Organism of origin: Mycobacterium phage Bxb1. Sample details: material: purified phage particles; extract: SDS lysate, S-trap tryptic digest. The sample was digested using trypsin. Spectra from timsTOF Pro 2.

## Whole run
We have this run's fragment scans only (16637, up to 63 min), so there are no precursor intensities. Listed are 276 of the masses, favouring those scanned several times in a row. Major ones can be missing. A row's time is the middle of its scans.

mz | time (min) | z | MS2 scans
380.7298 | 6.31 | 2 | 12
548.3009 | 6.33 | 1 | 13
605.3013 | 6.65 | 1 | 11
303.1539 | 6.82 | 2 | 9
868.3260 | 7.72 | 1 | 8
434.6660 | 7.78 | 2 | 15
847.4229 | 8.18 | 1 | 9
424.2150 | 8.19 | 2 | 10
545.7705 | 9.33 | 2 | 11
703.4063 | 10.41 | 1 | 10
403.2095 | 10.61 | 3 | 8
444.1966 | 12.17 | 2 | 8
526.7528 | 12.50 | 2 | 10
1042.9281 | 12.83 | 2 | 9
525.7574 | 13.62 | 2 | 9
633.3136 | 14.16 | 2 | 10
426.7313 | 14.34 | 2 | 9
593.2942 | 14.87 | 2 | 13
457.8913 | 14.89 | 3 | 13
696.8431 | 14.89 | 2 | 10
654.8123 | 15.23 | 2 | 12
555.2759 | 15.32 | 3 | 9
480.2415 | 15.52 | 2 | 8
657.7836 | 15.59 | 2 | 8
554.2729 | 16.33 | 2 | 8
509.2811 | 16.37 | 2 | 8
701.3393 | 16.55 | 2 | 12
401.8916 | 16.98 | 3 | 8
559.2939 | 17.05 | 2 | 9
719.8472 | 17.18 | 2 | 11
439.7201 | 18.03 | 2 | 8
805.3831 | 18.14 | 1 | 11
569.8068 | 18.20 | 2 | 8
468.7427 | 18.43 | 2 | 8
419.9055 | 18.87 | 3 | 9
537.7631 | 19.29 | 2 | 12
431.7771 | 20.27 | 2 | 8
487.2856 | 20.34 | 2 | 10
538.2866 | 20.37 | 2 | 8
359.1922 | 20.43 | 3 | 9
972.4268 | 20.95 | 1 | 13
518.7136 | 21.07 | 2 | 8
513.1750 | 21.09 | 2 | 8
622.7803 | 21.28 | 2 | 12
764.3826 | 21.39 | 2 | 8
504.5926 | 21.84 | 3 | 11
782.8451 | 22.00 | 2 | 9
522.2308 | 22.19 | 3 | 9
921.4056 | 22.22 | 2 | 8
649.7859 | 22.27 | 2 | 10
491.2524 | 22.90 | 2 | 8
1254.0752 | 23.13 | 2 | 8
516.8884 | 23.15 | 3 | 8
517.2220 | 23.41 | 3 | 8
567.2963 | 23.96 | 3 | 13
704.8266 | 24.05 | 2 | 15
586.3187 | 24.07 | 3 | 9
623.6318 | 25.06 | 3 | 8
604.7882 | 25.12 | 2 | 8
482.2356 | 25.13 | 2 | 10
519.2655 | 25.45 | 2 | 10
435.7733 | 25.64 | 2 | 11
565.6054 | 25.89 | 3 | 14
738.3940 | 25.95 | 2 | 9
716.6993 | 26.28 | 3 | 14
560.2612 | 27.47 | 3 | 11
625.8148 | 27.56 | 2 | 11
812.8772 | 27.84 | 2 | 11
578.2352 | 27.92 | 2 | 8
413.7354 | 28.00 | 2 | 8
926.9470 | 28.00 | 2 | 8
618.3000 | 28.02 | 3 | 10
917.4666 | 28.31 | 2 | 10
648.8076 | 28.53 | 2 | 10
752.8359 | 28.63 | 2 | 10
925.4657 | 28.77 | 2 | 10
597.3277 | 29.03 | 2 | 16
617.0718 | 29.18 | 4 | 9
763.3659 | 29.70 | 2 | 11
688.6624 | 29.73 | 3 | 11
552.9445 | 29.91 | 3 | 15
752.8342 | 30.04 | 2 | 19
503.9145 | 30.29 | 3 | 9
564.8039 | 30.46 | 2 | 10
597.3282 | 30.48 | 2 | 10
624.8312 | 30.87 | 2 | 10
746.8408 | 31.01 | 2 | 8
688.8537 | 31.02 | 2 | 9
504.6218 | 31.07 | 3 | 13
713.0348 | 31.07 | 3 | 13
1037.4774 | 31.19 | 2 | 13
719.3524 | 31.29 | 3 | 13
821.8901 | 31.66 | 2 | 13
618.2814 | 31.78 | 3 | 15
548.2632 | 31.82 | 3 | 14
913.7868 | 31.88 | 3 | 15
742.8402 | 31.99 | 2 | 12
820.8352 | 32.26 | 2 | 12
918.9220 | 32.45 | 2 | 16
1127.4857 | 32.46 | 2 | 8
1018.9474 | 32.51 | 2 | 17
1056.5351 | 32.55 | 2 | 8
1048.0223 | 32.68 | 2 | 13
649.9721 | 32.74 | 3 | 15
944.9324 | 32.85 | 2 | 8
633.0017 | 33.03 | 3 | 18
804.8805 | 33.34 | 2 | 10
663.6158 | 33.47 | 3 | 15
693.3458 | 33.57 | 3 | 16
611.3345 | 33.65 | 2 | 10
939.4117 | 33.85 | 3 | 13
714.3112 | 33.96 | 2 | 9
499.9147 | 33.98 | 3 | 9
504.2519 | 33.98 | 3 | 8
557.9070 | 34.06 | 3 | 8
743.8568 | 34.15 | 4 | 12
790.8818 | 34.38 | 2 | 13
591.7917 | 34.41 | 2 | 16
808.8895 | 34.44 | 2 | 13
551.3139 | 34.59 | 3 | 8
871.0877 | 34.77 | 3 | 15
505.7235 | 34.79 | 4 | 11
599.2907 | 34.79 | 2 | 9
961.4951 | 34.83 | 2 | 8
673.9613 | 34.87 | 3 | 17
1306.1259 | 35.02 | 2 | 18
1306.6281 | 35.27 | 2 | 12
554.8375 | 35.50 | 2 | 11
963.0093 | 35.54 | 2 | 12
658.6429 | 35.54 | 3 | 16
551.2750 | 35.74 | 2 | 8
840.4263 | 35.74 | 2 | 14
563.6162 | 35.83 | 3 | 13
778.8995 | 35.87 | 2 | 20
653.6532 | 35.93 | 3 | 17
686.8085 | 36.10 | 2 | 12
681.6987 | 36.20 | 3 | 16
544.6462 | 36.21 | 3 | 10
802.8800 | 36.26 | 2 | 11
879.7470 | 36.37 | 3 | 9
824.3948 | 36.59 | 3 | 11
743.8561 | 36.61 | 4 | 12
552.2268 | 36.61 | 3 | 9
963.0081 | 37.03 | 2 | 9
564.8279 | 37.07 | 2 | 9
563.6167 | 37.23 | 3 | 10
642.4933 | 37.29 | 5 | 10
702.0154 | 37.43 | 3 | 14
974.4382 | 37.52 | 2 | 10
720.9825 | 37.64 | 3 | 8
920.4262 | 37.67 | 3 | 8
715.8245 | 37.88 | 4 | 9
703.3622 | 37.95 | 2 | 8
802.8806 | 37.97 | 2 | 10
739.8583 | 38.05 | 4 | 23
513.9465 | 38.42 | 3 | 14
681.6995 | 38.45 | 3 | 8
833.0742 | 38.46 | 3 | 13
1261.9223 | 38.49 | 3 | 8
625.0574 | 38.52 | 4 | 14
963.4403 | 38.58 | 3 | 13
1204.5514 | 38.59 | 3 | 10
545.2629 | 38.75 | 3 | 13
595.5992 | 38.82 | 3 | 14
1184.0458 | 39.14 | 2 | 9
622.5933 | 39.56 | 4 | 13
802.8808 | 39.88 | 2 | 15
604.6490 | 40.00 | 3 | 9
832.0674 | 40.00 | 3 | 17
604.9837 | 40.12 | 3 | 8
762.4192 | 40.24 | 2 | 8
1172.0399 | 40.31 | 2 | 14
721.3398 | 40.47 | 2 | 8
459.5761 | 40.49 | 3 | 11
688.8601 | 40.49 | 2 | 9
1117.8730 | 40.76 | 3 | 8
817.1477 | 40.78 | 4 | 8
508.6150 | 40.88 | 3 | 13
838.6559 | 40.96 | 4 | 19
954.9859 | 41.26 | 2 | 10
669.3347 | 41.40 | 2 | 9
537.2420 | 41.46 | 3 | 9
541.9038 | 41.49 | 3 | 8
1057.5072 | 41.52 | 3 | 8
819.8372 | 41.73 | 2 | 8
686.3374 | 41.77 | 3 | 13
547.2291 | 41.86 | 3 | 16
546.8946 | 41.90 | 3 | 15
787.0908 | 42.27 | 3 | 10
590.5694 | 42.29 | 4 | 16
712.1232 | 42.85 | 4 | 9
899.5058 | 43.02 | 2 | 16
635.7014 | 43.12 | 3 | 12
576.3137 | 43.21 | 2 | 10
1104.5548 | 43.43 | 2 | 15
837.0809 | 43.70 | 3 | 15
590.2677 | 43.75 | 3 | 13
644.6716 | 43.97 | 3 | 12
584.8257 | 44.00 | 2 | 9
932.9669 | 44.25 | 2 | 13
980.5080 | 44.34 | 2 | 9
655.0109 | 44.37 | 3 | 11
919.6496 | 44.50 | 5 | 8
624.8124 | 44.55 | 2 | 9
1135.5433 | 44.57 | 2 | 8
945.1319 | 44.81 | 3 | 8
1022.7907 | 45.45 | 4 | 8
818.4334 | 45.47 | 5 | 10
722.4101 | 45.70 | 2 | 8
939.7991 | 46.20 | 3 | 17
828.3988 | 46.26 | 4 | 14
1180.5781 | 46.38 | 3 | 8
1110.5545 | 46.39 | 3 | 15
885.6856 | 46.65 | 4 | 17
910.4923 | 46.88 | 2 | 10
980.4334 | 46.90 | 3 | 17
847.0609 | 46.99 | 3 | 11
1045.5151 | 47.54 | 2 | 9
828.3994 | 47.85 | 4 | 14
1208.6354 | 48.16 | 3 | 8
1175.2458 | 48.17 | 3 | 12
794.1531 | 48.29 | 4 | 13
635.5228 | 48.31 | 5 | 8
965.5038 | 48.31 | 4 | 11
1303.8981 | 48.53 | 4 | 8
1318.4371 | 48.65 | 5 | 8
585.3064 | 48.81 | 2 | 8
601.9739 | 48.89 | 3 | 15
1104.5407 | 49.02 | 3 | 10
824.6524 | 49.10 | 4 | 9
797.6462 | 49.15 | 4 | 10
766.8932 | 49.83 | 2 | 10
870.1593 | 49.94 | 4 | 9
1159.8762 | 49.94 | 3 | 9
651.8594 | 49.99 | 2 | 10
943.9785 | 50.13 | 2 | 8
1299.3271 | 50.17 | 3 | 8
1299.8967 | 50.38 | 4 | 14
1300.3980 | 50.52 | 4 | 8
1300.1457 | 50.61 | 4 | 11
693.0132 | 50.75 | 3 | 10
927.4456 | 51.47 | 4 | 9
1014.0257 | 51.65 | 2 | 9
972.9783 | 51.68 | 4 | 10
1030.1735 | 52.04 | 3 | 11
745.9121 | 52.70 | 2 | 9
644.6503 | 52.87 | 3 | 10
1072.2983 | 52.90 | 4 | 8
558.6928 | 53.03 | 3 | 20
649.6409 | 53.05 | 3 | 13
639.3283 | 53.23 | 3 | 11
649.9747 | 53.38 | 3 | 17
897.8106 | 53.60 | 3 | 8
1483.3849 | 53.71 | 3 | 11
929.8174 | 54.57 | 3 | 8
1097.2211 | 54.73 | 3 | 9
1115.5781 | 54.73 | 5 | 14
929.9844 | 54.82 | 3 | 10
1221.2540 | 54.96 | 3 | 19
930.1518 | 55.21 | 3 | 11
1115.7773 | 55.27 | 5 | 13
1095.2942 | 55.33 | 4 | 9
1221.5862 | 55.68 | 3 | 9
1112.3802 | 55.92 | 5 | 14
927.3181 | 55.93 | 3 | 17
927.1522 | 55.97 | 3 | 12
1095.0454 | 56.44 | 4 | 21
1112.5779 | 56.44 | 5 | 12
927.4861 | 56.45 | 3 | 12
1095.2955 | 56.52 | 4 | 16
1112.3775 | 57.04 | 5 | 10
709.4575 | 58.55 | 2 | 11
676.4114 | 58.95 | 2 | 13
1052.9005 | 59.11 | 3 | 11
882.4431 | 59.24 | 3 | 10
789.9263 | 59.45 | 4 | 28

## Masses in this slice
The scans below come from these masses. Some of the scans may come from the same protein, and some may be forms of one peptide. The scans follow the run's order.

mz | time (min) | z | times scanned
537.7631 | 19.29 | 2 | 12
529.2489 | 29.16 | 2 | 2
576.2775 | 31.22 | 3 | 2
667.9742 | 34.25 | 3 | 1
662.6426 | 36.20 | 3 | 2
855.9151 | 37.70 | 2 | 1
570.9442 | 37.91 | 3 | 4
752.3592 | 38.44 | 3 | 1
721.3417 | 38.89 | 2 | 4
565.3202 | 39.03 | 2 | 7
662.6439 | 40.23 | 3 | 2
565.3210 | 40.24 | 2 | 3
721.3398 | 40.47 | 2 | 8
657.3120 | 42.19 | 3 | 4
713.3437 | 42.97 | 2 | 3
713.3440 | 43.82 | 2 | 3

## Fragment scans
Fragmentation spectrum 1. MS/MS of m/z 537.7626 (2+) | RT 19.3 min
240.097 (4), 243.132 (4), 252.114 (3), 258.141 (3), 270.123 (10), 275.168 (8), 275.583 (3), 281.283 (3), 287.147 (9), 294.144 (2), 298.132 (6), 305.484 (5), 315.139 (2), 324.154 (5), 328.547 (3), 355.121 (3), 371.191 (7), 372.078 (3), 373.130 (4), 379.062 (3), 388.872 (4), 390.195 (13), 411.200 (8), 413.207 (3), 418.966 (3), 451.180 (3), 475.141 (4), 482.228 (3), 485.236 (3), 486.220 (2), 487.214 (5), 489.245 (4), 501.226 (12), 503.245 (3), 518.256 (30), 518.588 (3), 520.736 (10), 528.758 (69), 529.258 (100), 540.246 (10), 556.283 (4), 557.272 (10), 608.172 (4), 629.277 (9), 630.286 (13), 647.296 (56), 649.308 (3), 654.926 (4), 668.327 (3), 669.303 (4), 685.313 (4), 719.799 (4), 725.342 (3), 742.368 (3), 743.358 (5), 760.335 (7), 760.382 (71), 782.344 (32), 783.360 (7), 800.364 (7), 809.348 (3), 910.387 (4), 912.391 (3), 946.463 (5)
Identified fragments: y2 +QK at 275.168, y3 +D at 390.195, y4 +Q at 518.256, y5 +E at 647.296, y5^2+ at 324.154, y6 +L at 760.382, y7 +W at 946.463, b2 +QW at 315.139, b4 +LE at 557.272, b6 +QD at 800.364, y2-NH3 at 258.141, y4-NH3 at 501.226, y5-H2O at 629.277, y6-H2O at 742.368, y6-NH3 at 743.358, b3-NH3 at 411.200, b4-NH3 at 540.246, b6-H2O at 782.344, a2 at 287.147, prec-H2O^2+ at 528.758, prec-NH3^2+ at 529.258, int(LE) at 243.132, int(LEQ) at 371.191, int(LEQD) at 486.220
Peptide call: QWLEQDQK
Est. probability: 99%
From: Portal protein (11, Q9B0B0)

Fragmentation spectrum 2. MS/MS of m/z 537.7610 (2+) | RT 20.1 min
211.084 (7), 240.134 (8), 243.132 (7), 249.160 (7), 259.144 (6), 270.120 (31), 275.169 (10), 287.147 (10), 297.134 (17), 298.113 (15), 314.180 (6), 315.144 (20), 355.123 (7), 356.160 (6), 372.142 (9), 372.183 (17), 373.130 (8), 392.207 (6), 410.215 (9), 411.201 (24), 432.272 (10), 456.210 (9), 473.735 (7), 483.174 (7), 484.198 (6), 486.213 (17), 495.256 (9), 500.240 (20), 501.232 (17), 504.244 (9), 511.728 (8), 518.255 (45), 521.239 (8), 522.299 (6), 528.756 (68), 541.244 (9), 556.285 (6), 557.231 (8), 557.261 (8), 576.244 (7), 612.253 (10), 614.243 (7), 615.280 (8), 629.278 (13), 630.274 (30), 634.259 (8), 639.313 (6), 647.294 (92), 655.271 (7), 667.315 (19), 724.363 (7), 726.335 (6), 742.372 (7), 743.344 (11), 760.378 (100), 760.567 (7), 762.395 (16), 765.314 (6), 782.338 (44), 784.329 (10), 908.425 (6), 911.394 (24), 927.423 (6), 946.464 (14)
The same precursor as scan 1. The peaks in common include scan 1's b2, b4, y2, y4, y5, y6 and y7.
Identified fragments: y2 +QK at 275.169, y4 +QD at 518.255, y5 +E at 647.294, y6 +L at 760.378, y7 +W at 946.464, y7^2+ at 473.735, b2 +QW at 315.144, b4 +LE at 557.261, y3-H2O at 372.183, y4-H2O at 500.240, y4-NH3 at 501.232, y5-H2O at 629.278, y5-NH3 at 630.274, y6-H2O at 742.372, y6-NH3 at 743.344, b2-H2O at 297.134, b2-NH3 at 298.113, b3-H2O at 410.215, b3-NH3 at 411.201, b5-H2O at 667.315, b6-H2O at 782.338, b7-NH3 at 911.394, a2 at 287.147, prec-H2O^2+ at 528.756, int(LE) at 243.132, int(EQD-H2O) at 355.123, int(EQD) at 373.130
Peptide call: QWLEQDQK
Est. probability: 99%
From: Portal protein (11, Q9B0B0)

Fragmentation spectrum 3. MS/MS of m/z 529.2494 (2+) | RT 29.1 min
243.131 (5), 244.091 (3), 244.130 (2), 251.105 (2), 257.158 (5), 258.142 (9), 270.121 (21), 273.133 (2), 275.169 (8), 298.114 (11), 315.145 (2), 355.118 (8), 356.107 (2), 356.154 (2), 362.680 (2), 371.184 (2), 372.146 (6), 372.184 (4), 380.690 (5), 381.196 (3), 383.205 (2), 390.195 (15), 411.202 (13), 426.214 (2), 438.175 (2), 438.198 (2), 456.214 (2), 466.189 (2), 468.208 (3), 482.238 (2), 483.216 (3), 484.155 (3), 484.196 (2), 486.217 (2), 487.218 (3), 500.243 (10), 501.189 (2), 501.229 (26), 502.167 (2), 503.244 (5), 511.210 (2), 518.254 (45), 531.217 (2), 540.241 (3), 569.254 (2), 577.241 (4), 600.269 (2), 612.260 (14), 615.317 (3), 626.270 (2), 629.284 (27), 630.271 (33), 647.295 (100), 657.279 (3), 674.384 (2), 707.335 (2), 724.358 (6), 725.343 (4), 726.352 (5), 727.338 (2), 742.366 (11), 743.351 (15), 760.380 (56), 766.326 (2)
Compared with scan 2, the neutral mass is about 17.02 Da lighter. Recurring here: that scan's y2, y4, y5 and y6. Moved by the same mass: that scan's b2 to 298.114, b4 to 540.241.
Identified fragments: y2 +QK at 275.169, y3 +D at 390.195, y4 +Q at 518.254, y5 +E at 647.295, y6 +L at 760.380, y6^2+ at 380.690, b2 +[Gln->pyro-Glu]-QW at 298.114, b3 +L at 411.202, b4 +E at 540.241, y2-H2O at 257.158, y2-NH3 at 258.142, y3-H2O at 372.184, y4-H2O at 500.243, y4-NH3 at 501.229, y5-H2O at 629.284, y5-NH3 at 630.271, y5-H2O^2+ at 315.145, y6-H2O at 742.366, y6-NH3 at 743.351, a2 at 270.121, a3 at 383.205, int(LE) at 243.131, int(QD) at 244.091, int(QDQ) at 372.146, int(LEQD) at 486.217, int(EQDQ) at 501.189
Peptide call: [Gln->pyro-Glu]-QWLEQDQK
Est. probability: 99%
From: Portal protein (11, Q9B0B0)

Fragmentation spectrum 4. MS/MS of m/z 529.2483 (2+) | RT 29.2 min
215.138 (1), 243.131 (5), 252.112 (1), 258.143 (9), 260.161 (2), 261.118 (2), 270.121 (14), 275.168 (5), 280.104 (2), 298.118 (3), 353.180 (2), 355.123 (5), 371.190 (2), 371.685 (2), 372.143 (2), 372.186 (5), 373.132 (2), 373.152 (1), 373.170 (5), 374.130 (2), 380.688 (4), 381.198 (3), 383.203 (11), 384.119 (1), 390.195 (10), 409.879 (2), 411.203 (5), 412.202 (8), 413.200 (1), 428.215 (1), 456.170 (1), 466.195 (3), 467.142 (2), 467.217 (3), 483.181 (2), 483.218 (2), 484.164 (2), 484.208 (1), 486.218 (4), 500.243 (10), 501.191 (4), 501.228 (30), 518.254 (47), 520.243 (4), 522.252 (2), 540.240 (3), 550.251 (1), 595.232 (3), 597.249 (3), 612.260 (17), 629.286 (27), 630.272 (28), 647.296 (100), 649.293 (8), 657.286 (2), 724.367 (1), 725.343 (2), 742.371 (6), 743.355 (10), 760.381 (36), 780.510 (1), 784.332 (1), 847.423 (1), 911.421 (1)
Same precursor as scan 3 and at about the same time. The peaks in common include scan 3's b3, b4, y2, y3, y4, y5, y6 and y6^2+.
Identified fragments: y2 +QK at 275.168, y3 +D at 390.195, y4 +Q at 518.254, y5 +E at 647.296, y6 +L at 760.381, y6^2+ at 380.688, b2 +[Gln->pyro-Glu]-QW at 298.118, b3 +L at 411.203, b4 +E at 540.240, y2-NH3 at 258.143, y3-H2O at 372.186, y3-NH3 at 373.170, y4-H2O at 500.243, y4-NH3 at 501.228, y5-H2O at 629.286, y5-NH3 at 630.272, y6-H2O at 742.371, y6-NH3 at 743.355, y6-H2O^2+ at 371.685, b2-H2O at 280.104, a2 at 270.121, a3 at 383.203, prec-H2O^2+ at 520.243, int(LE-CO) at 215.138, int(LE) at 243.131, int(LEQ-H2O) at 353.180, int(EQD-H2O) at 355.123, int(LEQ) at 371.190, int(EQD) at 373.132, int(LEQD) at 486.218, int(EQDQ) at 501.191
Peptide call: [Gln->pyro-Glu]-QWLEQDQK
Est. probability: 99%
From: Portal protein (11, Q9B0B0)

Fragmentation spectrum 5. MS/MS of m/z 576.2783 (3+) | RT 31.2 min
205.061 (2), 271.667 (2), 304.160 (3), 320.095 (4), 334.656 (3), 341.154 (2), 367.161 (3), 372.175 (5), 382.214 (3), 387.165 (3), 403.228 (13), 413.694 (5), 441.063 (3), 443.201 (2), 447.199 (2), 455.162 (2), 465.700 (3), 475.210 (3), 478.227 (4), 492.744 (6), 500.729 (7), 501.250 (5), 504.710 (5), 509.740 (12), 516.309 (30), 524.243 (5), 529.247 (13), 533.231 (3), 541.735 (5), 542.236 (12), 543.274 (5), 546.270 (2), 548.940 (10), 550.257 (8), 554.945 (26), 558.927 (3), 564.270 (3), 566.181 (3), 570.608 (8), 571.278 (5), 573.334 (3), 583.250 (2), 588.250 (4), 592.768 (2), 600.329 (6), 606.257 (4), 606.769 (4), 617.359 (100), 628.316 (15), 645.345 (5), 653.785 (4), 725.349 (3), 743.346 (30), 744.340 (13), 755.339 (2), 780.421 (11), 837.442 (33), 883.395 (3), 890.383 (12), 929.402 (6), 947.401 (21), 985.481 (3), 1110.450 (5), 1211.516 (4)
Identified fragments: y2 +ER at 304.160, y3 +V at 403.228, y4 +I at 516.309, y5 +T at 617.359, y6 +Y at 780.421, y7 +G at 837.442, y8^2+ +M[Oxidation] at 492.744, y9^2+ +D at 550.257, b4 at 529.247, b5 +V at 628.316, b6 +D at 743.346, b6^2+ at 372.175, b7 +M[Oxidation] at 890.383, b8 +G at 947.401, b9 +Y at 1110.450, b10 +T at 1211.516, b10^2+ at 606.257, y5-NH3 at 600.329, y9-NH3^2+ at 541.735, b8-CH4SO at 883.395, prec-CH4SO^3+ at 554.945, prec-NH3^3+ at 570.608, int(M[Oxidation]G) at 205.061
Peptide call: ERGWVDM[Oxidation]GYTIVER
Est. probability: 99%
From: Portal protein (11, Q9B0B0)

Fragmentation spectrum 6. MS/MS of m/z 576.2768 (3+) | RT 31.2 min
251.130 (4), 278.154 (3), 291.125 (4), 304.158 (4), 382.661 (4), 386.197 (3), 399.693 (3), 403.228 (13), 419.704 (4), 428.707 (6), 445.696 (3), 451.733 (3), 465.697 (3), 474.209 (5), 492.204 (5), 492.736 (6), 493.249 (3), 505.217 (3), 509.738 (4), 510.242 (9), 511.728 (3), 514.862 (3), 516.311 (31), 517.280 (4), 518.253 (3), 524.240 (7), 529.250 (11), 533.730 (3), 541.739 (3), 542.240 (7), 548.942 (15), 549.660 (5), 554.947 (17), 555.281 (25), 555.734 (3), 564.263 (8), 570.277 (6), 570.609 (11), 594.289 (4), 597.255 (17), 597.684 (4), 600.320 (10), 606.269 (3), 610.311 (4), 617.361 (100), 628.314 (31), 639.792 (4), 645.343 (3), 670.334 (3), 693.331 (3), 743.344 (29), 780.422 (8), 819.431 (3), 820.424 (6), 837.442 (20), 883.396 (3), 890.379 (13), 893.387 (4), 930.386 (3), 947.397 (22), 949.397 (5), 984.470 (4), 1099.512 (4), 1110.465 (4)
The same precursor as scan 5 and at about the same time. Recurring here: that scan's b10^2+, y2, y3, y4, y5, y6, y7 and y8^2+.
Identified fragments: y2 +ER at 304.158, y3 +V at 403.228, y4 +I at 516.311, y5 +T at 617.361, y6 +Y at 780.422, y7 +G at 837.442, y8 +M[Oxidation] at 984.470, y8^2+ at 492.736, y9 +D at 1099.512, b4 at 529.250, b5 +V at 628.314, b6 +D at 743.344, b7 +M[Oxidation] at 890.379, b7^2+ at 445.696, b8 +G at 947.397, b8^2+ at 474.209, b9 +Y at 1110.465, b9^2+ at 555.734, b10^2+ +T at 606.269, y3-NH3 at 386.197, y7-H2O at 819.431, y7-NH3 at 820.424, y9-NH3^2+ at 541.739, b5-H2O at 610.311, b8-CH4SO at 883.396, b8-NH3 at 930.386, b8-NH3^2+ at 465.697, b10-H2O^2+ at 597.255, a5 at 600.320, prec-CH4SO^3+ at 554.947, prec-H2O^3+ at 570.277, prec-NH3^3+ at 570.609, prec-CH4SO^3+ isotope at 555.281
Peptide call: ERGWVDM[Oxidation]GYTIVER
Est. probability: 99%
From: Portal protein (11, Q9B0B0)

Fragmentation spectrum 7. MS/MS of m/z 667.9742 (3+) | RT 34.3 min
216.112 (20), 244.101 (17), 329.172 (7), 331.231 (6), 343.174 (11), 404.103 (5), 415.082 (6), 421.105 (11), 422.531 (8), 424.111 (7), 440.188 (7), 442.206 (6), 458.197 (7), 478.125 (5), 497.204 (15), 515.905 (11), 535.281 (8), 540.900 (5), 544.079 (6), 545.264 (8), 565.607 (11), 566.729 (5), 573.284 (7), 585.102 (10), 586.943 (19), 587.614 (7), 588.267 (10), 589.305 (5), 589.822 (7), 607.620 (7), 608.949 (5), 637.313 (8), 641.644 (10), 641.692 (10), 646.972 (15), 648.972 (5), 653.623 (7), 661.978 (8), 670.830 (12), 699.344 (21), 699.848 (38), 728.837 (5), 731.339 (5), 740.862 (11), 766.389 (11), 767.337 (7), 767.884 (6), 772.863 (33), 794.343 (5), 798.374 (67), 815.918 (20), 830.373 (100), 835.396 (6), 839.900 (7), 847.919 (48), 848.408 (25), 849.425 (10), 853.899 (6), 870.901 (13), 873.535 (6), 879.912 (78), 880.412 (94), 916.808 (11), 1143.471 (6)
Identified fragments: y9^2+ at 589.305, y10^2+ +Y at 670.830, y11^2+ +G at 699.344, y12^2+ +M[Oxidation] at 772.863, y13^2+ +D at 830.373, y14^2+ +V at 879.912, y14^3+ at 586.943, b3 +GWV at 343.174, b4 +D at 458.197, y12-CH4SO^2+ at 740.862, y13-CH4SO^2+ at 798.374, y14-H2O^2+ at 870.901, b4-H2O at 440.188, a2 at 216.112, prec-H2O^3+ at 661.978, y14^2+ isotope at 880.412
Peptide call: GWVDM[Oxidation]GYTIVEREQM[Oxidation]R
Est. probability: 90%
From: Portal protein (11, Q9B0B0)

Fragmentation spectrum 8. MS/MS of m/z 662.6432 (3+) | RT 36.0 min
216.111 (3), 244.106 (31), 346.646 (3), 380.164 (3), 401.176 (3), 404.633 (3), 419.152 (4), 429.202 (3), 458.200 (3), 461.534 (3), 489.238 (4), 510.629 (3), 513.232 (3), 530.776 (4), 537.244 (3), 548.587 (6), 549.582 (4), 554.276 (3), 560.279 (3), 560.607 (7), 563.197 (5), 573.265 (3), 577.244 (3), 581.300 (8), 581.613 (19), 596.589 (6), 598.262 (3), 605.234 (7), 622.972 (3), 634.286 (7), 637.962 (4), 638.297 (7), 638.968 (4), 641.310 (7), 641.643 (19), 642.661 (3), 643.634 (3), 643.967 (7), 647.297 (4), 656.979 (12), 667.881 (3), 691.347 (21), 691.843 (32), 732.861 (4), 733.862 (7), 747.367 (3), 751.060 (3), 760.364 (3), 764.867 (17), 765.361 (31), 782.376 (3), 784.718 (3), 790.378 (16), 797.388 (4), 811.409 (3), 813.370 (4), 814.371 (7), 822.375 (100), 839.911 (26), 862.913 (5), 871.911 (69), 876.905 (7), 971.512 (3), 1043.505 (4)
Relative to scan 7, the neutral mass is about 15.99 Da lighter. Recurring here: that scan's b4. Shifted by that mass, divided by the ion's charge: scan 7's y9^2+ to 581.300, y11^2+ to 691.347, y12^2+ to 764.867, y13^2+ to 822.375, y14^2+ to 871.911.
Identified fragments: y8^2+ at 530.776, y9^2+ +T at 581.300, y11^2+ +GY at 691.347, y12^2+ +M[Oxidation] at 764.867, y13^2+ +D at 822.375, y13^3+ at 548.587, y14^2+ +V at 871.911, y15^3+ +W at 643.634, b2 +GW at 244.106, b4 +VD at 458.200, b5 +M[Oxidation] at 605.234, y8-NH3 at 1043.505, y12-CH4SO^2+ at 732.861, y13-CH4SO^2+ at 790.378, y13-H2O^2+ at 813.370, y14-CH4SO^2+ at 839.911, y14-H2O^2+ at 862.913, b6-CH4SO at 598.262, a2 at 216.111, a5 at 577.244, prec-CH4SO^3+ at 641.310, prec-NH3^3+ at 656.979, int(WVD) at 401.176, y15^3+ isotope at 643.967, y11^2+ isotope at 691.843
Peptide call: GWVDM[Oxidation]GYTIVEREQMR
Est. probability: 90%
From: Portal protein (11, Q9B0B0)

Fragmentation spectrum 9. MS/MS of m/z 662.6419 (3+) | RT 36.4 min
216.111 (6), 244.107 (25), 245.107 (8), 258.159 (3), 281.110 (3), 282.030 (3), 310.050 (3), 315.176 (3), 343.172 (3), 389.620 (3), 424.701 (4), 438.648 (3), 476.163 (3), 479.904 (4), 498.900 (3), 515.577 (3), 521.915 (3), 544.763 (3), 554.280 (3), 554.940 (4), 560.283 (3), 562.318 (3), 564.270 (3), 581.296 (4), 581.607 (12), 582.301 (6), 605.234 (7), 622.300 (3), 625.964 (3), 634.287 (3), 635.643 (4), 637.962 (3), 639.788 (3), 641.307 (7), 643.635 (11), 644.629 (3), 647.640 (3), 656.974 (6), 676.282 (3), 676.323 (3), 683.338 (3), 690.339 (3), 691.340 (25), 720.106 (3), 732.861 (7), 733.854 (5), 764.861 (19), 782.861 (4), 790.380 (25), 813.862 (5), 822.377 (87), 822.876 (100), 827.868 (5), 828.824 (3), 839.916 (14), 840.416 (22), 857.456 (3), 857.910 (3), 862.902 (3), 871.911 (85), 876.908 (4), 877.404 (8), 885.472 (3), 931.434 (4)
Same precursor as scan 8 and at about the same time. Shared peaks include that scan's b2, b5, y9^2+, y11^2+, y12^2+, y13^2+, y14^2+ and y15^3+.
Identified fragments: y6^2+ at 424.701, y9^2+ +TIV at 581.296, y11^2+ +GY at 691.340, y12^2+ +M[Oxidation] at 764.861, y13^2+ +D at 822.377, y14^2+ +V at 871.911, y14^3+ at 581.607, y15^3+ +W at 643.635, b2 +GW at 244.107, b3 +V at 343.172, b5 +DM[Oxidation] at 605.234, y12-CH4SO^2+ at 732.861, y13-NH3^2+ at 813.862, y14-H2O^2+ at 862.902, a2 at 216.111, a3 at 315.176, prec-CH4SO^3+ at 641.307, prec-NH3^3+ at 656.974, y13^2+ isotope at 822.876
Peptide call: GWVDM[Oxidation]GYTIVEREQMR
Est. probability: 90%
From: Portal protein (11, Q9B0B0)

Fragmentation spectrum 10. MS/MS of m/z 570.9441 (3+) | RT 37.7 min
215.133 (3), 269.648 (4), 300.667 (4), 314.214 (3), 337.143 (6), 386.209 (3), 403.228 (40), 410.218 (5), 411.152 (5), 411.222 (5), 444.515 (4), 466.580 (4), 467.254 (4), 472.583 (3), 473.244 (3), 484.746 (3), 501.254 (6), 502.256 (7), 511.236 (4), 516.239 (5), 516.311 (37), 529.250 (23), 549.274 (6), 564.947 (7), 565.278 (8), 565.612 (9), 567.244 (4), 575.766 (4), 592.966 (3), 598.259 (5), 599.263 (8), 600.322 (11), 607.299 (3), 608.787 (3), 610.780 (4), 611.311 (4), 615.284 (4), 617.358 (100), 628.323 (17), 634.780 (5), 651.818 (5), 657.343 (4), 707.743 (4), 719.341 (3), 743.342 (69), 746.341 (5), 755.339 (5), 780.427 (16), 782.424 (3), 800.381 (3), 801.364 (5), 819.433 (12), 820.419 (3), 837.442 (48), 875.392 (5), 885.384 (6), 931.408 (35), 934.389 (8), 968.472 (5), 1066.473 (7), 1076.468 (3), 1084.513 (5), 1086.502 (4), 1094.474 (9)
Relative to scan 6, this peptide measures about 16.00 Da lighter. The peaks in common include that scan's b4, b5, b6, y3, y4, y5, y6 and y7. Moved by the same mass, divided by the ion's charge: scan 6's b8 to 931.408, b9 to 1094.474, b10^2+ to 598.259, y8 to 968.472, y8^2+ to 484.746.
Identified fragments: y3 +VER at 403.228, y4 +I at 516.311, y5 +T at 617.358, y6 +Y at 780.427, y7 +G at 837.442, y8 +M at 968.472, y8^2+ at 484.746, b4 at 529.250, b5 +V at 628.323, b6 +D at 743.342, b8 +MG at 931.408, b9 +Y at 1094.474, b10^2+ +T at 598.259, y3-NH3 at 386.209, y5-NH3^2+ at 300.667, y7-H2O at 819.433, y7-NH3 at 820.419, y7-H2O^2+ at 410.218, y9-NH3 at 1066.473, b4-H2O at 511.236, b9-H2O at 1076.468, a4 at 501.254, a5 at 600.322, prec-H2O^3+ at 564.947, prec-NH3^3+ at 565.278, prec-NH3^3+ isotope at 565.612
Peptide call: ERGWVDMGYTIVER
Est. probability: 99%
From: Portal protein (11, Q9B0B0)

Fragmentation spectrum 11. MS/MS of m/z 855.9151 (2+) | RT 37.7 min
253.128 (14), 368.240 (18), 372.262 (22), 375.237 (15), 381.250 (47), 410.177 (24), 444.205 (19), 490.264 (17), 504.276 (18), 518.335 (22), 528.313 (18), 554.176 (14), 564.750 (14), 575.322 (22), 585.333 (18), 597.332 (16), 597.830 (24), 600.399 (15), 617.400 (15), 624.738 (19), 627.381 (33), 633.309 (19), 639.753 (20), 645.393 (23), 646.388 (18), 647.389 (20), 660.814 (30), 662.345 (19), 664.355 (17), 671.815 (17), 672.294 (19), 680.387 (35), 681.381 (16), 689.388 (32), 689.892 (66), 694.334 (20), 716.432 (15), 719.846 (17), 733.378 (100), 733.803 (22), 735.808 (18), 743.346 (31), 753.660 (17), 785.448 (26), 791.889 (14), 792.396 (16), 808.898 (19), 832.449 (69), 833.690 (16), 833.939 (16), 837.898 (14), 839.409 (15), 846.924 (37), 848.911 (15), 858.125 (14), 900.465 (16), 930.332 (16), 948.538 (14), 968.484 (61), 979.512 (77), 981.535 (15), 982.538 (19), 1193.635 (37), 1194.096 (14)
Identified fragments: y8 at 968.484, b6 at 743.346, prec-H2O^2+ at 846.924
Peptide call: ERGWVDMGYTIVER
Est. probability: 60%
From: Portal protein (11, Q9B0B0), if the peptide is right

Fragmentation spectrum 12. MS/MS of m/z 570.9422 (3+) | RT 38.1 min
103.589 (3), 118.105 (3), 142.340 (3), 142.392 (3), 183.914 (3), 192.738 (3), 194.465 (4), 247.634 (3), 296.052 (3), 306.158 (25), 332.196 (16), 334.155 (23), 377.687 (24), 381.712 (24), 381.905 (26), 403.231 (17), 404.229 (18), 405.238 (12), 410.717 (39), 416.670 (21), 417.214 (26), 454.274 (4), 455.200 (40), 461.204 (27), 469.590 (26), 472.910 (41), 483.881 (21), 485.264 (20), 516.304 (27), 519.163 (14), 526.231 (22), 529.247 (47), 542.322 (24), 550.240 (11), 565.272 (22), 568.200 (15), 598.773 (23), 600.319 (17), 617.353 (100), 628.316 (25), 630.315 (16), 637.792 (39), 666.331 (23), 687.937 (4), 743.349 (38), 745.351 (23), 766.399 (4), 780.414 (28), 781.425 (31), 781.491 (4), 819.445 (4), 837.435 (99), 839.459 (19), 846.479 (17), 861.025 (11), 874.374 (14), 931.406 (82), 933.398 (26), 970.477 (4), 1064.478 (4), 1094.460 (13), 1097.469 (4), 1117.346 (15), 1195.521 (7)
Same precursor as scan 10 and at about the same time. Shared peaks include that scan's b6, b8, b9, y3, y4, y5, y6 and y7.
Identified fragments: y3 +VER at 403.231, y4 +I at 516.304, y5 +T at 617.353, y6 +Y at 780.414, y7 +G at 837.435, b4 at 529.247, b5 +V at 628.316, b6 +D at 743.349, b7 +M at 874.374, b8 +G at 931.406, b9 +Y at 1094.460, b10 +T at 1195.521, y5-NH3 at 600.319, y6-H2O^2+ at 381.712, y7-H2O at 819.445, y7-NH3^2+ at 410.717, prec-NH3^3+ at 565.272
Peptide call: ERGWVDMGYTIVER
Est. probability: 99%
From: Portal protein (11, Q9B0B0)

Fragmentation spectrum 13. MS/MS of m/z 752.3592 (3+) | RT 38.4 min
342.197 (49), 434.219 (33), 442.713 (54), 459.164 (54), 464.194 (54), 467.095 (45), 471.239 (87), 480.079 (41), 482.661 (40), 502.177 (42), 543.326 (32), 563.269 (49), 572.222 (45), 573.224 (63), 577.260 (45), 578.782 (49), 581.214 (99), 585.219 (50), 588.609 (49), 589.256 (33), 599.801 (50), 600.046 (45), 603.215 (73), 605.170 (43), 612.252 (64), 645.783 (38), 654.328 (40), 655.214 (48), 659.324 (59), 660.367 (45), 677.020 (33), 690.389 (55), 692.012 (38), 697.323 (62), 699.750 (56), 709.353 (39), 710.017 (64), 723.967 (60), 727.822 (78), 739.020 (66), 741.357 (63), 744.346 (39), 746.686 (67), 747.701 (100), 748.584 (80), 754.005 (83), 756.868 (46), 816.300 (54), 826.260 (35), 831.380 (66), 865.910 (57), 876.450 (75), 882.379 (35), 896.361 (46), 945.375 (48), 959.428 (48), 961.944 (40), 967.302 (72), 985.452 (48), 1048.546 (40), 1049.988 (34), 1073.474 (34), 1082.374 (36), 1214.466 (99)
Identified fragments: y3 +QMR at 434.219, y4 +E at 563.269, y12^2+ at 756.868, y16^2+ at 985.452, y6-NH3 at 831.380, y10-NH3^2+ at 654.328, b10-H2O^2+ at 589.256, prec-NH3^3+ at 746.686
Peptide call: ERGWVDMGYTIVEREQMR
Est. probability: 60%
From: Portal protein (11, Q9B0B0), if the peptide is right

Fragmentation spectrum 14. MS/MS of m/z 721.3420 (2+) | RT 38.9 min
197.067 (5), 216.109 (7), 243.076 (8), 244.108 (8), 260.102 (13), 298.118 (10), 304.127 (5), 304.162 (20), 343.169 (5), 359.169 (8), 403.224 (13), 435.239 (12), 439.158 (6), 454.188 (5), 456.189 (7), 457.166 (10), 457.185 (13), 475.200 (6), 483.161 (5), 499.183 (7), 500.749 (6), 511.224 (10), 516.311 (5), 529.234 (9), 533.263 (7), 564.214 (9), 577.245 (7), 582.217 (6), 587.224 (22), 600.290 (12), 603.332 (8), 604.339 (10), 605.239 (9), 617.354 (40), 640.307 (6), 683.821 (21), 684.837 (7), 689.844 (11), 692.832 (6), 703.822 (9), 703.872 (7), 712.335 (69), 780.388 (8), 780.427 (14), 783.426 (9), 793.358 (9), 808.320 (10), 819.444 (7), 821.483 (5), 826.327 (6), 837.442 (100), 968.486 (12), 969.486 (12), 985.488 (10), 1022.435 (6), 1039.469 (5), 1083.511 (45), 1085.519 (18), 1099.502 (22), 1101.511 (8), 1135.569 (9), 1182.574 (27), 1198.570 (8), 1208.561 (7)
Against scan 6, the neutral mass is about 285.14 Da lighter. The peaks in common include scan 6's y2, y3, y4, y5, y6 and y7. Shifted by that mass: scan 6's b7 to 605.239 (b5 here).
Identified fragments: y2 +ER at 304.162, y3 +V at 403.224, y4 +I at 516.311, y5 +T at 617.354, y6 +Y at 780.427, y7 +G at 837.442, y8 +M at 968.486, y9 +D at 1083.511, y10 +V at 1182.574, y11^2+ +W[Oxidation] at 692.832, b2 +GW[Oxidation] at 260.102, b3 +V at 359.169, b5 +DM at 605.239, b9 at 1039.469, y7-H2O at 819.444, y9-H2O^2+ at 533.263, y11-H2O^2+ at 683.821, b4-H2O at 456.189, b5-H2O at 587.224, a5 at 577.245, prec-H2O^2+ at 712.335, y8 isotope at 969.486
Peptide call: GW[Oxidation]VDMGYTIVER
Est. probability: 95%
From: Portal protein (11, Q9B0B0)

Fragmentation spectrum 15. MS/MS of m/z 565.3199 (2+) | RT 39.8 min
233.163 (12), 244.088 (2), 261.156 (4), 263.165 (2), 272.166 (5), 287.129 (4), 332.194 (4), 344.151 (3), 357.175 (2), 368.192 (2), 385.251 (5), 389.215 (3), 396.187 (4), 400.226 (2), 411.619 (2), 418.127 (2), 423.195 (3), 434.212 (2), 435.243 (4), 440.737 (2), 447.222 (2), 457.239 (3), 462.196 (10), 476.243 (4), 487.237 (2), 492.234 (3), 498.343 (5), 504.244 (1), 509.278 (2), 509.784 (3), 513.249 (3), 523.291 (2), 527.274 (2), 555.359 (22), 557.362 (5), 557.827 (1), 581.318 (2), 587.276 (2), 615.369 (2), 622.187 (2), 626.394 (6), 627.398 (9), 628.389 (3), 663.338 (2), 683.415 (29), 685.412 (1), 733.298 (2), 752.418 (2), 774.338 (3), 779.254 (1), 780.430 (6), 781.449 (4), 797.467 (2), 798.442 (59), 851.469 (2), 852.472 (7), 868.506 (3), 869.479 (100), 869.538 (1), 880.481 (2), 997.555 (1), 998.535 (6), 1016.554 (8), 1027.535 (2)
Identified fragments: y2 +PR at 272.166, y3 +I at 385.251, y4 +L at 498.343, y5 +G at 555.359, y6 +A at 626.394, y7 +G at 683.415, y8 +N[Deamidated] at 798.442, y9 +A at 869.479, y9^2+ at 435.243, y10 +F at 1016.554, b2 +LF at 261.156, b3 +A at 332.194, b4 +N[Deamidated] at 447.222, b5 +G at 504.244, a2 at 233.163
Peptide call: LFAN[Deamidated]GAGLIPR
Est. probability: 99%
From: Portal protein (11, Q9B0B0)

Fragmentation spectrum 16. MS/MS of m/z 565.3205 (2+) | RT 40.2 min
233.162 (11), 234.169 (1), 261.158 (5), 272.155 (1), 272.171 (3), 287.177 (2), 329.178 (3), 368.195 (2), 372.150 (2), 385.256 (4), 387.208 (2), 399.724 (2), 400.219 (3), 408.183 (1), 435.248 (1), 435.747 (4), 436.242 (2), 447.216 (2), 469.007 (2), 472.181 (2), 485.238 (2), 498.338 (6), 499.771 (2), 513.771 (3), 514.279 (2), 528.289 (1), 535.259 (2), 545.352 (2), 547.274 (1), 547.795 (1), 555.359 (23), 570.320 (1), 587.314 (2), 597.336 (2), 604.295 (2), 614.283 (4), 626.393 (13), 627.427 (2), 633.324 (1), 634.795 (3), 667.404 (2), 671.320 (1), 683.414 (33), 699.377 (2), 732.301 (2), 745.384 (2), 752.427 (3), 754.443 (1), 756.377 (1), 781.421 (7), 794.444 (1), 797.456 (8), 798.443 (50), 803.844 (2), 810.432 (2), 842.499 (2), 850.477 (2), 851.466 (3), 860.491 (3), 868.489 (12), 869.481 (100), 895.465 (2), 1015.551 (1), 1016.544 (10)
Same precursor as scan 15 and at about the same time. The peaks in common include that scan's y4, y5, y6, y7, y8, y9, y9^2+ and y10.
Identified fragments: y2 +PR at 272.171, y3 +I at 385.256, y4 +L at 498.338, y5 +G at 555.359, y6 +A at 626.393, y7 +G at 683.414, y8 +N[Deamidated] at 798.443, y8^2+ at 399.724, y9 +A at 869.481, y9^2+ at 435.248, y10 +F at 1016.544, b2 +LF at 261.158, b4 +AN[Deamidated] at 447.216, b8 at 745.384, y8-NH3 at 781.421, b7-H2O at 614.283, a2 at 233.162
Peptide call: LFAN[Deamidated]GAGLIPR
Est. probability: 99%
From: Portal protein (11, Q9B0B0)

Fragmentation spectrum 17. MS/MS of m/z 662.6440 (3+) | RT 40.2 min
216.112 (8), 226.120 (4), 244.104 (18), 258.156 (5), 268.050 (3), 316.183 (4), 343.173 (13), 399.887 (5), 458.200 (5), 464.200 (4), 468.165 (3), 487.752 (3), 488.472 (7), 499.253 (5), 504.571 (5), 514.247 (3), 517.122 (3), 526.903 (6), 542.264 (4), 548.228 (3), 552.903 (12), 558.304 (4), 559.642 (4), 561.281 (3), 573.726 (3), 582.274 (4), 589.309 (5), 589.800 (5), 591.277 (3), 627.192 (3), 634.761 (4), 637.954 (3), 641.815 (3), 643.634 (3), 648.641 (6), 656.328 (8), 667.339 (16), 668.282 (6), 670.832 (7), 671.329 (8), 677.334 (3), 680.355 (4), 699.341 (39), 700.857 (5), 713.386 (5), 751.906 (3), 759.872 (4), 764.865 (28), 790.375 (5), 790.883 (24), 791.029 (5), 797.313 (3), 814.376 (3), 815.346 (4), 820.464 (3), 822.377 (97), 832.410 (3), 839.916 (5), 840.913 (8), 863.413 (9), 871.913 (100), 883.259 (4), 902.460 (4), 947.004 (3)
Same precursor as scan 8, but 4 min later. A modification may sit on another residue here, which would move the fragments between the two sites. Recurring here: that scan's b2, b4, y12^2+, y13^2+, y14^2+ and y15^3+.
Identified fragments: y9^2+ at 589.309, y10^2+ +Y at 670.832, y11^2+ +G at 699.341, y12^2+ +M at 764.865, y13^2+ +D at 822.377, y14^2+ +V at 871.913, y15^3+ +W at 643.634, b2 +GW at 244.104, b3 +V at 343.173, b4 +D at 458.200, y2-CH4SO at 258.156, y13-CH4SO^2+ at 790.375, y14-CH4SO^2+ at 839.916, a2 at 216.112, y10^2+ isotope at 671.329
Peptide call: GWVDMGYTIVEREQM[Oxidation]R
Est. probability: 90%
From: Portal protein (11, Q9B0B0)

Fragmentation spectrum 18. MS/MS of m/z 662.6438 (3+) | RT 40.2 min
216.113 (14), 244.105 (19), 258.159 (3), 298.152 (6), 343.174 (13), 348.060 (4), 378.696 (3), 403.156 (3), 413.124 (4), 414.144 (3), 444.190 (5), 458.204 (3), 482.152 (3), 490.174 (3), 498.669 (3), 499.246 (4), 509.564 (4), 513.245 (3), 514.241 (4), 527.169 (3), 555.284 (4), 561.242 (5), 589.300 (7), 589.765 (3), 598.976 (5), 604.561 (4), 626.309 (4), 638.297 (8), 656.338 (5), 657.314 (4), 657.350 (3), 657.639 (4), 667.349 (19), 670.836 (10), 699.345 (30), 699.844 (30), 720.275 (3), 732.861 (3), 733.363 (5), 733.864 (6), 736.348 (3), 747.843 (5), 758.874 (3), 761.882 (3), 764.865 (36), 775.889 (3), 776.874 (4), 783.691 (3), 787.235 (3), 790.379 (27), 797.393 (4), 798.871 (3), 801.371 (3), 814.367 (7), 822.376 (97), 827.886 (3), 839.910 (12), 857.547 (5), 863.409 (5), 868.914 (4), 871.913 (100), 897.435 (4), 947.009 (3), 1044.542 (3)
The same precursor as scan 17 and at about the same time. Recurring here: scan 17's b3, b4, y9^2+, y10^2+, y11^2+, y12^2+, y13^2+ and y14^2+.
Identified fragments: y9^2+ at 589.300, y10^2+ +Y at 670.836, y11^2+ +G at 699.345, y12^2+ +M at 764.865, y13^2+ +D at 822.376, y14^2+ +V at 871.913, b2 +GW at 244.105, b3 +V at 343.174, b4 +D at 458.204, y4-H2O at 561.242, y11-CH4SO^2+ at 667.349, y12-CH4SO^2+ at 732.861, y13-CH4SO^2+ at 790.379, y14-CH4SO^2+ at 839.910, y14-NH3^2+ at 863.409, a2 at 216.113, y11^2+ isotope at 699.844
Peptide call: GWVDMGYTIVEREQM[Oxidation]R
Est. probability: 90%
From: Portal protein (11, Q9B0B0)

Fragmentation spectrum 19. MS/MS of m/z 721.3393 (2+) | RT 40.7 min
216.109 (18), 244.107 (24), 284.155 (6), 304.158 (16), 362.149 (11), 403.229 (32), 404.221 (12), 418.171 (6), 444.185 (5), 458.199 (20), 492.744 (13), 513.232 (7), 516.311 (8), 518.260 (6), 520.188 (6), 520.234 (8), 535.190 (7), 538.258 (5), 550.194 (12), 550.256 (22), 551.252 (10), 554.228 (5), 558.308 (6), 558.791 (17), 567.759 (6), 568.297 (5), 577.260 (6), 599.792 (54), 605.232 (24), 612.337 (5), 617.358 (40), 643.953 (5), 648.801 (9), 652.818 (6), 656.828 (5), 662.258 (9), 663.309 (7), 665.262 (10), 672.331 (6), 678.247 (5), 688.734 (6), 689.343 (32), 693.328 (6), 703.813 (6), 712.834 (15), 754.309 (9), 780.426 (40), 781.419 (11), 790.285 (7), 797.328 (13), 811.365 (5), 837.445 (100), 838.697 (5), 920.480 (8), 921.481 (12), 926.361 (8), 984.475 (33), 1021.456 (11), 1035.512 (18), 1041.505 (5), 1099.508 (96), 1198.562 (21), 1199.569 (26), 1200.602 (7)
Same precursor as scan 14, but 2 min later. A modification may sit on another residue here, which would move the fragments between the two sites. Recurring here: scan 14's b5, y2, y3, y4, y5, y6 and y7.
Identified fragments: y2 +ER at 304.158, y3 +V at 403.229, y4 +I at 516.311, y5 +T at 617.358, y6 +Y at 780.426, y7 +G at 837.445, y8 +M[Oxidation] at 984.475, y8^2+ at 492.744, y9 +D at 1099.508, y9^2+ at 550.256, y10 +V at 1198.562, y10^2+ at 599.792, b2 +GW at 244.107, b4 +VD at 458.199, b5 +M[Oxidation] at 605.232, b6 +G at 662.258, b8 +YT at 926.361, y8-CH4SO at 920.480, y9-CH4SO at 1035.512, y9-CH4SO^2+ at 518.260, b9-H2O at 1021.456, a2 at 216.109, prec-CH4SO^2+ at 689.343, prec-NH3^2+ at 712.834, y10 isotope at 1199.569
Peptide call: GWVDM[Oxidation]GYTIVER
Est. probability: 99%
From: Portal protein (11, Q9B0B0)

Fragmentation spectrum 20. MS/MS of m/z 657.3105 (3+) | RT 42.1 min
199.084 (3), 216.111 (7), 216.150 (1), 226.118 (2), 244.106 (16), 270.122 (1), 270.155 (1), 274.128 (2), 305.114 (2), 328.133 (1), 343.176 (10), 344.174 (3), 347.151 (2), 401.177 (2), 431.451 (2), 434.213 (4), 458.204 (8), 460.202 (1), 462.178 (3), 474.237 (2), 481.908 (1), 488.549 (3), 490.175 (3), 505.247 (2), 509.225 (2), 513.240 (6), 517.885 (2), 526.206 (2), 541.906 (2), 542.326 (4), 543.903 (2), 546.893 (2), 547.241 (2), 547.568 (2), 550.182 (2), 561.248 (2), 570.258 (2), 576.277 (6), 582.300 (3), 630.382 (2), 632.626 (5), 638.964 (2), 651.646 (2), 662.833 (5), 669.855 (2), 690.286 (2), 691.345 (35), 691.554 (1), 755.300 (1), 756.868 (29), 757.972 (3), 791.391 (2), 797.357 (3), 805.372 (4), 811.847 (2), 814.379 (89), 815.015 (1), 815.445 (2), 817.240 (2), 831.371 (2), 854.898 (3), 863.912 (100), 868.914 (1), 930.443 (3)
Relative to scan 9, the neutral mass is about 15.99 Da lighter. The peaks in common include that scan's b2, b3 and y11^2+. Shifted by that mass, divided by the ion's charge: scan 9's y12^2+ to 756.868, y13^2+ to 814.379, y14^2+ to 863.912, y14^3+ to 576.277.
Identified fragments: y3 +QMR at 434.213, y7^2+ at 474.237, y10^2+ +YTI at 662.833, y11^2+ +G at 691.345, y12^2+ +M at 756.868, y13^2+ +D at 814.379, y14^2+ +V at 863.912, y14^3+ at 576.277, b2 +GW at 244.106, b3 +V at 343.176, b4 +D at 458.204, y6-NH3 at 831.371, y7-NH3 at 930.443, y13-H2O^2+ at 805.372, y14-H2O^2+ at 854.898, a2 at 216.111, int(WVD) at 401.177
Peptide call: GWVDMGYTIVEREQMR
Est. probability: 90%
From: Portal protein (11, Q9B0B0)

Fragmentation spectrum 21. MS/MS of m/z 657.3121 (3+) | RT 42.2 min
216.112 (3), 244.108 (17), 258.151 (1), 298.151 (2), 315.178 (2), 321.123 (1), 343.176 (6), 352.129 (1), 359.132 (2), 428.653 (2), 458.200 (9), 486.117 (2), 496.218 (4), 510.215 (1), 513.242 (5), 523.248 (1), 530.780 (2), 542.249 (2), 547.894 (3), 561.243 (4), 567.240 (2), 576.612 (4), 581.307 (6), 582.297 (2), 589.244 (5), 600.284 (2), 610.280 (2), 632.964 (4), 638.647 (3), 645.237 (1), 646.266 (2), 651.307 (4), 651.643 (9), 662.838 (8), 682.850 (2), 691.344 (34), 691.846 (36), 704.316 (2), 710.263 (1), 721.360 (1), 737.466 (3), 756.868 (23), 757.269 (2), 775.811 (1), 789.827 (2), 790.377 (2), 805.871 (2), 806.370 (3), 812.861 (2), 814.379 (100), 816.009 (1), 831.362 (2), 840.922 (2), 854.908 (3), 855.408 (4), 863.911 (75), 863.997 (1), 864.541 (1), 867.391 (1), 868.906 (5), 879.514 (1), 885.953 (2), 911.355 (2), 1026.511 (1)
The same precursor as scan 20 and at about the same time. Recurring here: that scan's b2, b3, b4, y10^2+, y11^2+, y12^2+, y13^2+ and y14^2+.
Identified fragments: y8^2+ at 530.780, y9^2+ +T at 581.307, y10^2+ +Y at 662.838, y11^2+ +G at 691.344, y12^2+ +M at 756.868, y13^2+ +D at 814.379, y14^2+ +V at 863.911, b2 +GW at 244.108, b3 +V at 343.176, b4 +D at 458.200, b5 +M at 589.244, b6 +G at 646.266, y13-NH3^2+ at 805.871, y14-H2O^2+ at 854.908, y14-NH3^2+ at 855.408, a2 at 216.112, a3 at 315.178, prec-H2O^3+ at 651.307, prec-NH3^3+ at 651.643, y11^2+ isotope at 691.846, y13-NH3^2+ isotope at 806.370
Peptide call: GWVDMGYTIVEREQMR
Est. probability: 90%
From: Portal protein (11, Q9B0B0)

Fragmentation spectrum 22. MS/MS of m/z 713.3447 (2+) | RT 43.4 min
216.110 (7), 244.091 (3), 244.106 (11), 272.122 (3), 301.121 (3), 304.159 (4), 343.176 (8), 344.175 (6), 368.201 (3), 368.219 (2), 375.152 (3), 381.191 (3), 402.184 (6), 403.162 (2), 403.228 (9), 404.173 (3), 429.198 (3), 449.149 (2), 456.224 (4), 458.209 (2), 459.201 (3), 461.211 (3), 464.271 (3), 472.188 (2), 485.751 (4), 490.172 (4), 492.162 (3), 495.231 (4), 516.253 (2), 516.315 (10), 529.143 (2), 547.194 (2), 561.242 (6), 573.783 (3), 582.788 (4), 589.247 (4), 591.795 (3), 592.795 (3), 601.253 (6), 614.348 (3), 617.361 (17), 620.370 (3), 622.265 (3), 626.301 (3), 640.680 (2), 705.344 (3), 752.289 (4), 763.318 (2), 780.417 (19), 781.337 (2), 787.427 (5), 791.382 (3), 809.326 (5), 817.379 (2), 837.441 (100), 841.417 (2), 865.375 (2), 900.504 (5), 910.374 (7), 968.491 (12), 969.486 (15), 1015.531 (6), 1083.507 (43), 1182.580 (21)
Compared with scan 19, the neutral mass is about 15.99 Da lighter. Recurring here: scan 19's b2, b4, y2, y3, y4, y5, y6 and y7. Moved by the same mass: that scan's b5 to 589.247, b8 to 910.374, y8 to 968.491, y9 to 1083.507, y10 to 1182.580.
Identified fragments: y2 +ER at 304.159, y3 +V at 403.228, y4 +I at 516.315, y5 +T at 617.361, y6 +Y at 780.417, y7 +G at 837.441, y8 +M at 968.491, y9 +D at 1083.507, y10 +V at 1182.580, y10^2+ at 591.795, b2 +GW at 244.106, b3 +V at 343.176, b4 +D at 458.209, b5 +M at 589.247, b7 +GY at 809.326, b8 +T at 910.374, y10-H2O^2+ at 582.788, a2 at 216.110, a7 at 781.337, int(VDMG) at 403.162
Peptide call: GWVDMGYTIVER
Est. probability: 99%
From: Portal protein (11, Q9B0B0)

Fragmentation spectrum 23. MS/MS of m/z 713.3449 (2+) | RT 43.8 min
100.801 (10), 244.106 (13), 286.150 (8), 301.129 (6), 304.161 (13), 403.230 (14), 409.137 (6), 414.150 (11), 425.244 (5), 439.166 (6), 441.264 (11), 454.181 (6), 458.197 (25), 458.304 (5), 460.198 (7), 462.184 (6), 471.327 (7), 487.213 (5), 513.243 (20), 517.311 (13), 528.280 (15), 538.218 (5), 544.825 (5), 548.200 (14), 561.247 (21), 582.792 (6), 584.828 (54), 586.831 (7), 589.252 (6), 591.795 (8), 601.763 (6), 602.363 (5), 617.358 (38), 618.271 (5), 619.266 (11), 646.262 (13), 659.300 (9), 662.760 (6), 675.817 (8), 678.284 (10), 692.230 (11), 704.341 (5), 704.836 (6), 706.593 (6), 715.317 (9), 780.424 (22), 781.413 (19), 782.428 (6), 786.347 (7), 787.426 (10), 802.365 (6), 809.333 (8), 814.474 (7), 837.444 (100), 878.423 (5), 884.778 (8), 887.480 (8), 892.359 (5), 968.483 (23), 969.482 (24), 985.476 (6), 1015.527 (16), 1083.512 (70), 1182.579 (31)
Same precursor as scan 22 and at about the same time. The peaks in common include scan 22's y3, y5, y6, y7, y8, y9, y10 and y10^2+.
Identified fragments: y2 +ER at 304.161, y3 +V at 403.230, y5 +TI at 617.358, y6 +Y at 780.424, y7 +G at 837.444, y8 +M at 968.483, y9 +D at 1083.512, y10 +V at 1182.579, y10^2+ at 591.795, b2 +GW at 244.106, b4 +VD at 458.197, b5 +M at 589.252, b6 +G at 646.262, b7 +Y at 809.333, y2-H2O at 286.150, y10-H2O^2+ at 582.792, y11-H2O^2+ at 675.817, b8-H2O at 892.359, a5 at 561.247, a6 at 618.271, prec-H2O^2+ at 704.341, prec-NH3^2+ at 704.836, y8 isotope at 969.482
Peptide call: GWVDMGYTIVER
Est. probability: 99%
From: Portal protein (11, Q9B0B0)

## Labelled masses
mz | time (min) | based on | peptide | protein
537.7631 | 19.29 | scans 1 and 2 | QWLEQDQK | Portal protein (Q9B0B0)
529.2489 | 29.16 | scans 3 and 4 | [Gln->pyro-Glu]-QWLEQDQK | Portal protein (Q9B0B0)
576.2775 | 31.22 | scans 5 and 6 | ERGWVDM[Oxidation]GYTIVER | Portal protein (Q9B0B0)
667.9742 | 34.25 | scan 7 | GWVDM[Oxidation]GYTIVEREQM[Oxidation]R | Portal protein (Q9B0B0)
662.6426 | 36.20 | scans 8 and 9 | GWVDM[Oxidation]GYTIVEREQMR | Portal protein (Q9B0B0)
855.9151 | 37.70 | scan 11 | ERGWVDMGYTIVER (uncertain) | Portal protein (Q9B0B0), if the peptide is right
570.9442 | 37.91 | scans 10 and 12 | ERGWVDMGYTIVER | Portal protein (Q9B0B0)
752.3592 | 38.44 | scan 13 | ERGWVDMGYTIVEREQMR (uncertain) | Portal protein (Q9B0B0), if the peptide is right
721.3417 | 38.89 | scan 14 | GW[Oxidation]VDMGYTIVER | Portal protein (Q9B0B0)
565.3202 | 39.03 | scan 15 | LFAN[Deamidated]GAGLIPR | Portal protein (Q9B0B0)
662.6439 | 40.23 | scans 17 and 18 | GWVDMGYTIVEREQM[Oxidation]R | Portal protein (Q9B0B0)
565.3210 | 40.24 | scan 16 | LFAN[Deamidated]GAGLIPR | Portal protein (Q9B0B0)
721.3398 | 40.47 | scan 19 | GWVDM[Oxidation]GYTIVER | Portal protein (Q9B0B0)
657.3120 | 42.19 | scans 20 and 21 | GWVDMGYTIVEREQMR | Portal protein (Q9B0B0)
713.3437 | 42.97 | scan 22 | GWVDMGYTIVER | Portal protein (Q9B0B0)
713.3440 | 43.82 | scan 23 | GWVDMGYTIVER | Portal protein (Q9B0B0)

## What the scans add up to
- Scans 1, 2, 3, 4, 5, 6, 7, 8, 9, 10, 12, 14, 15, 16, 17, 18, 19, 20, 21, 22 and 23: 5 peptides of Portal protein (11, Q9B0B0). These scans cover residues 417-453 of its 488 residues. Scans 11 and 13 may belong here too.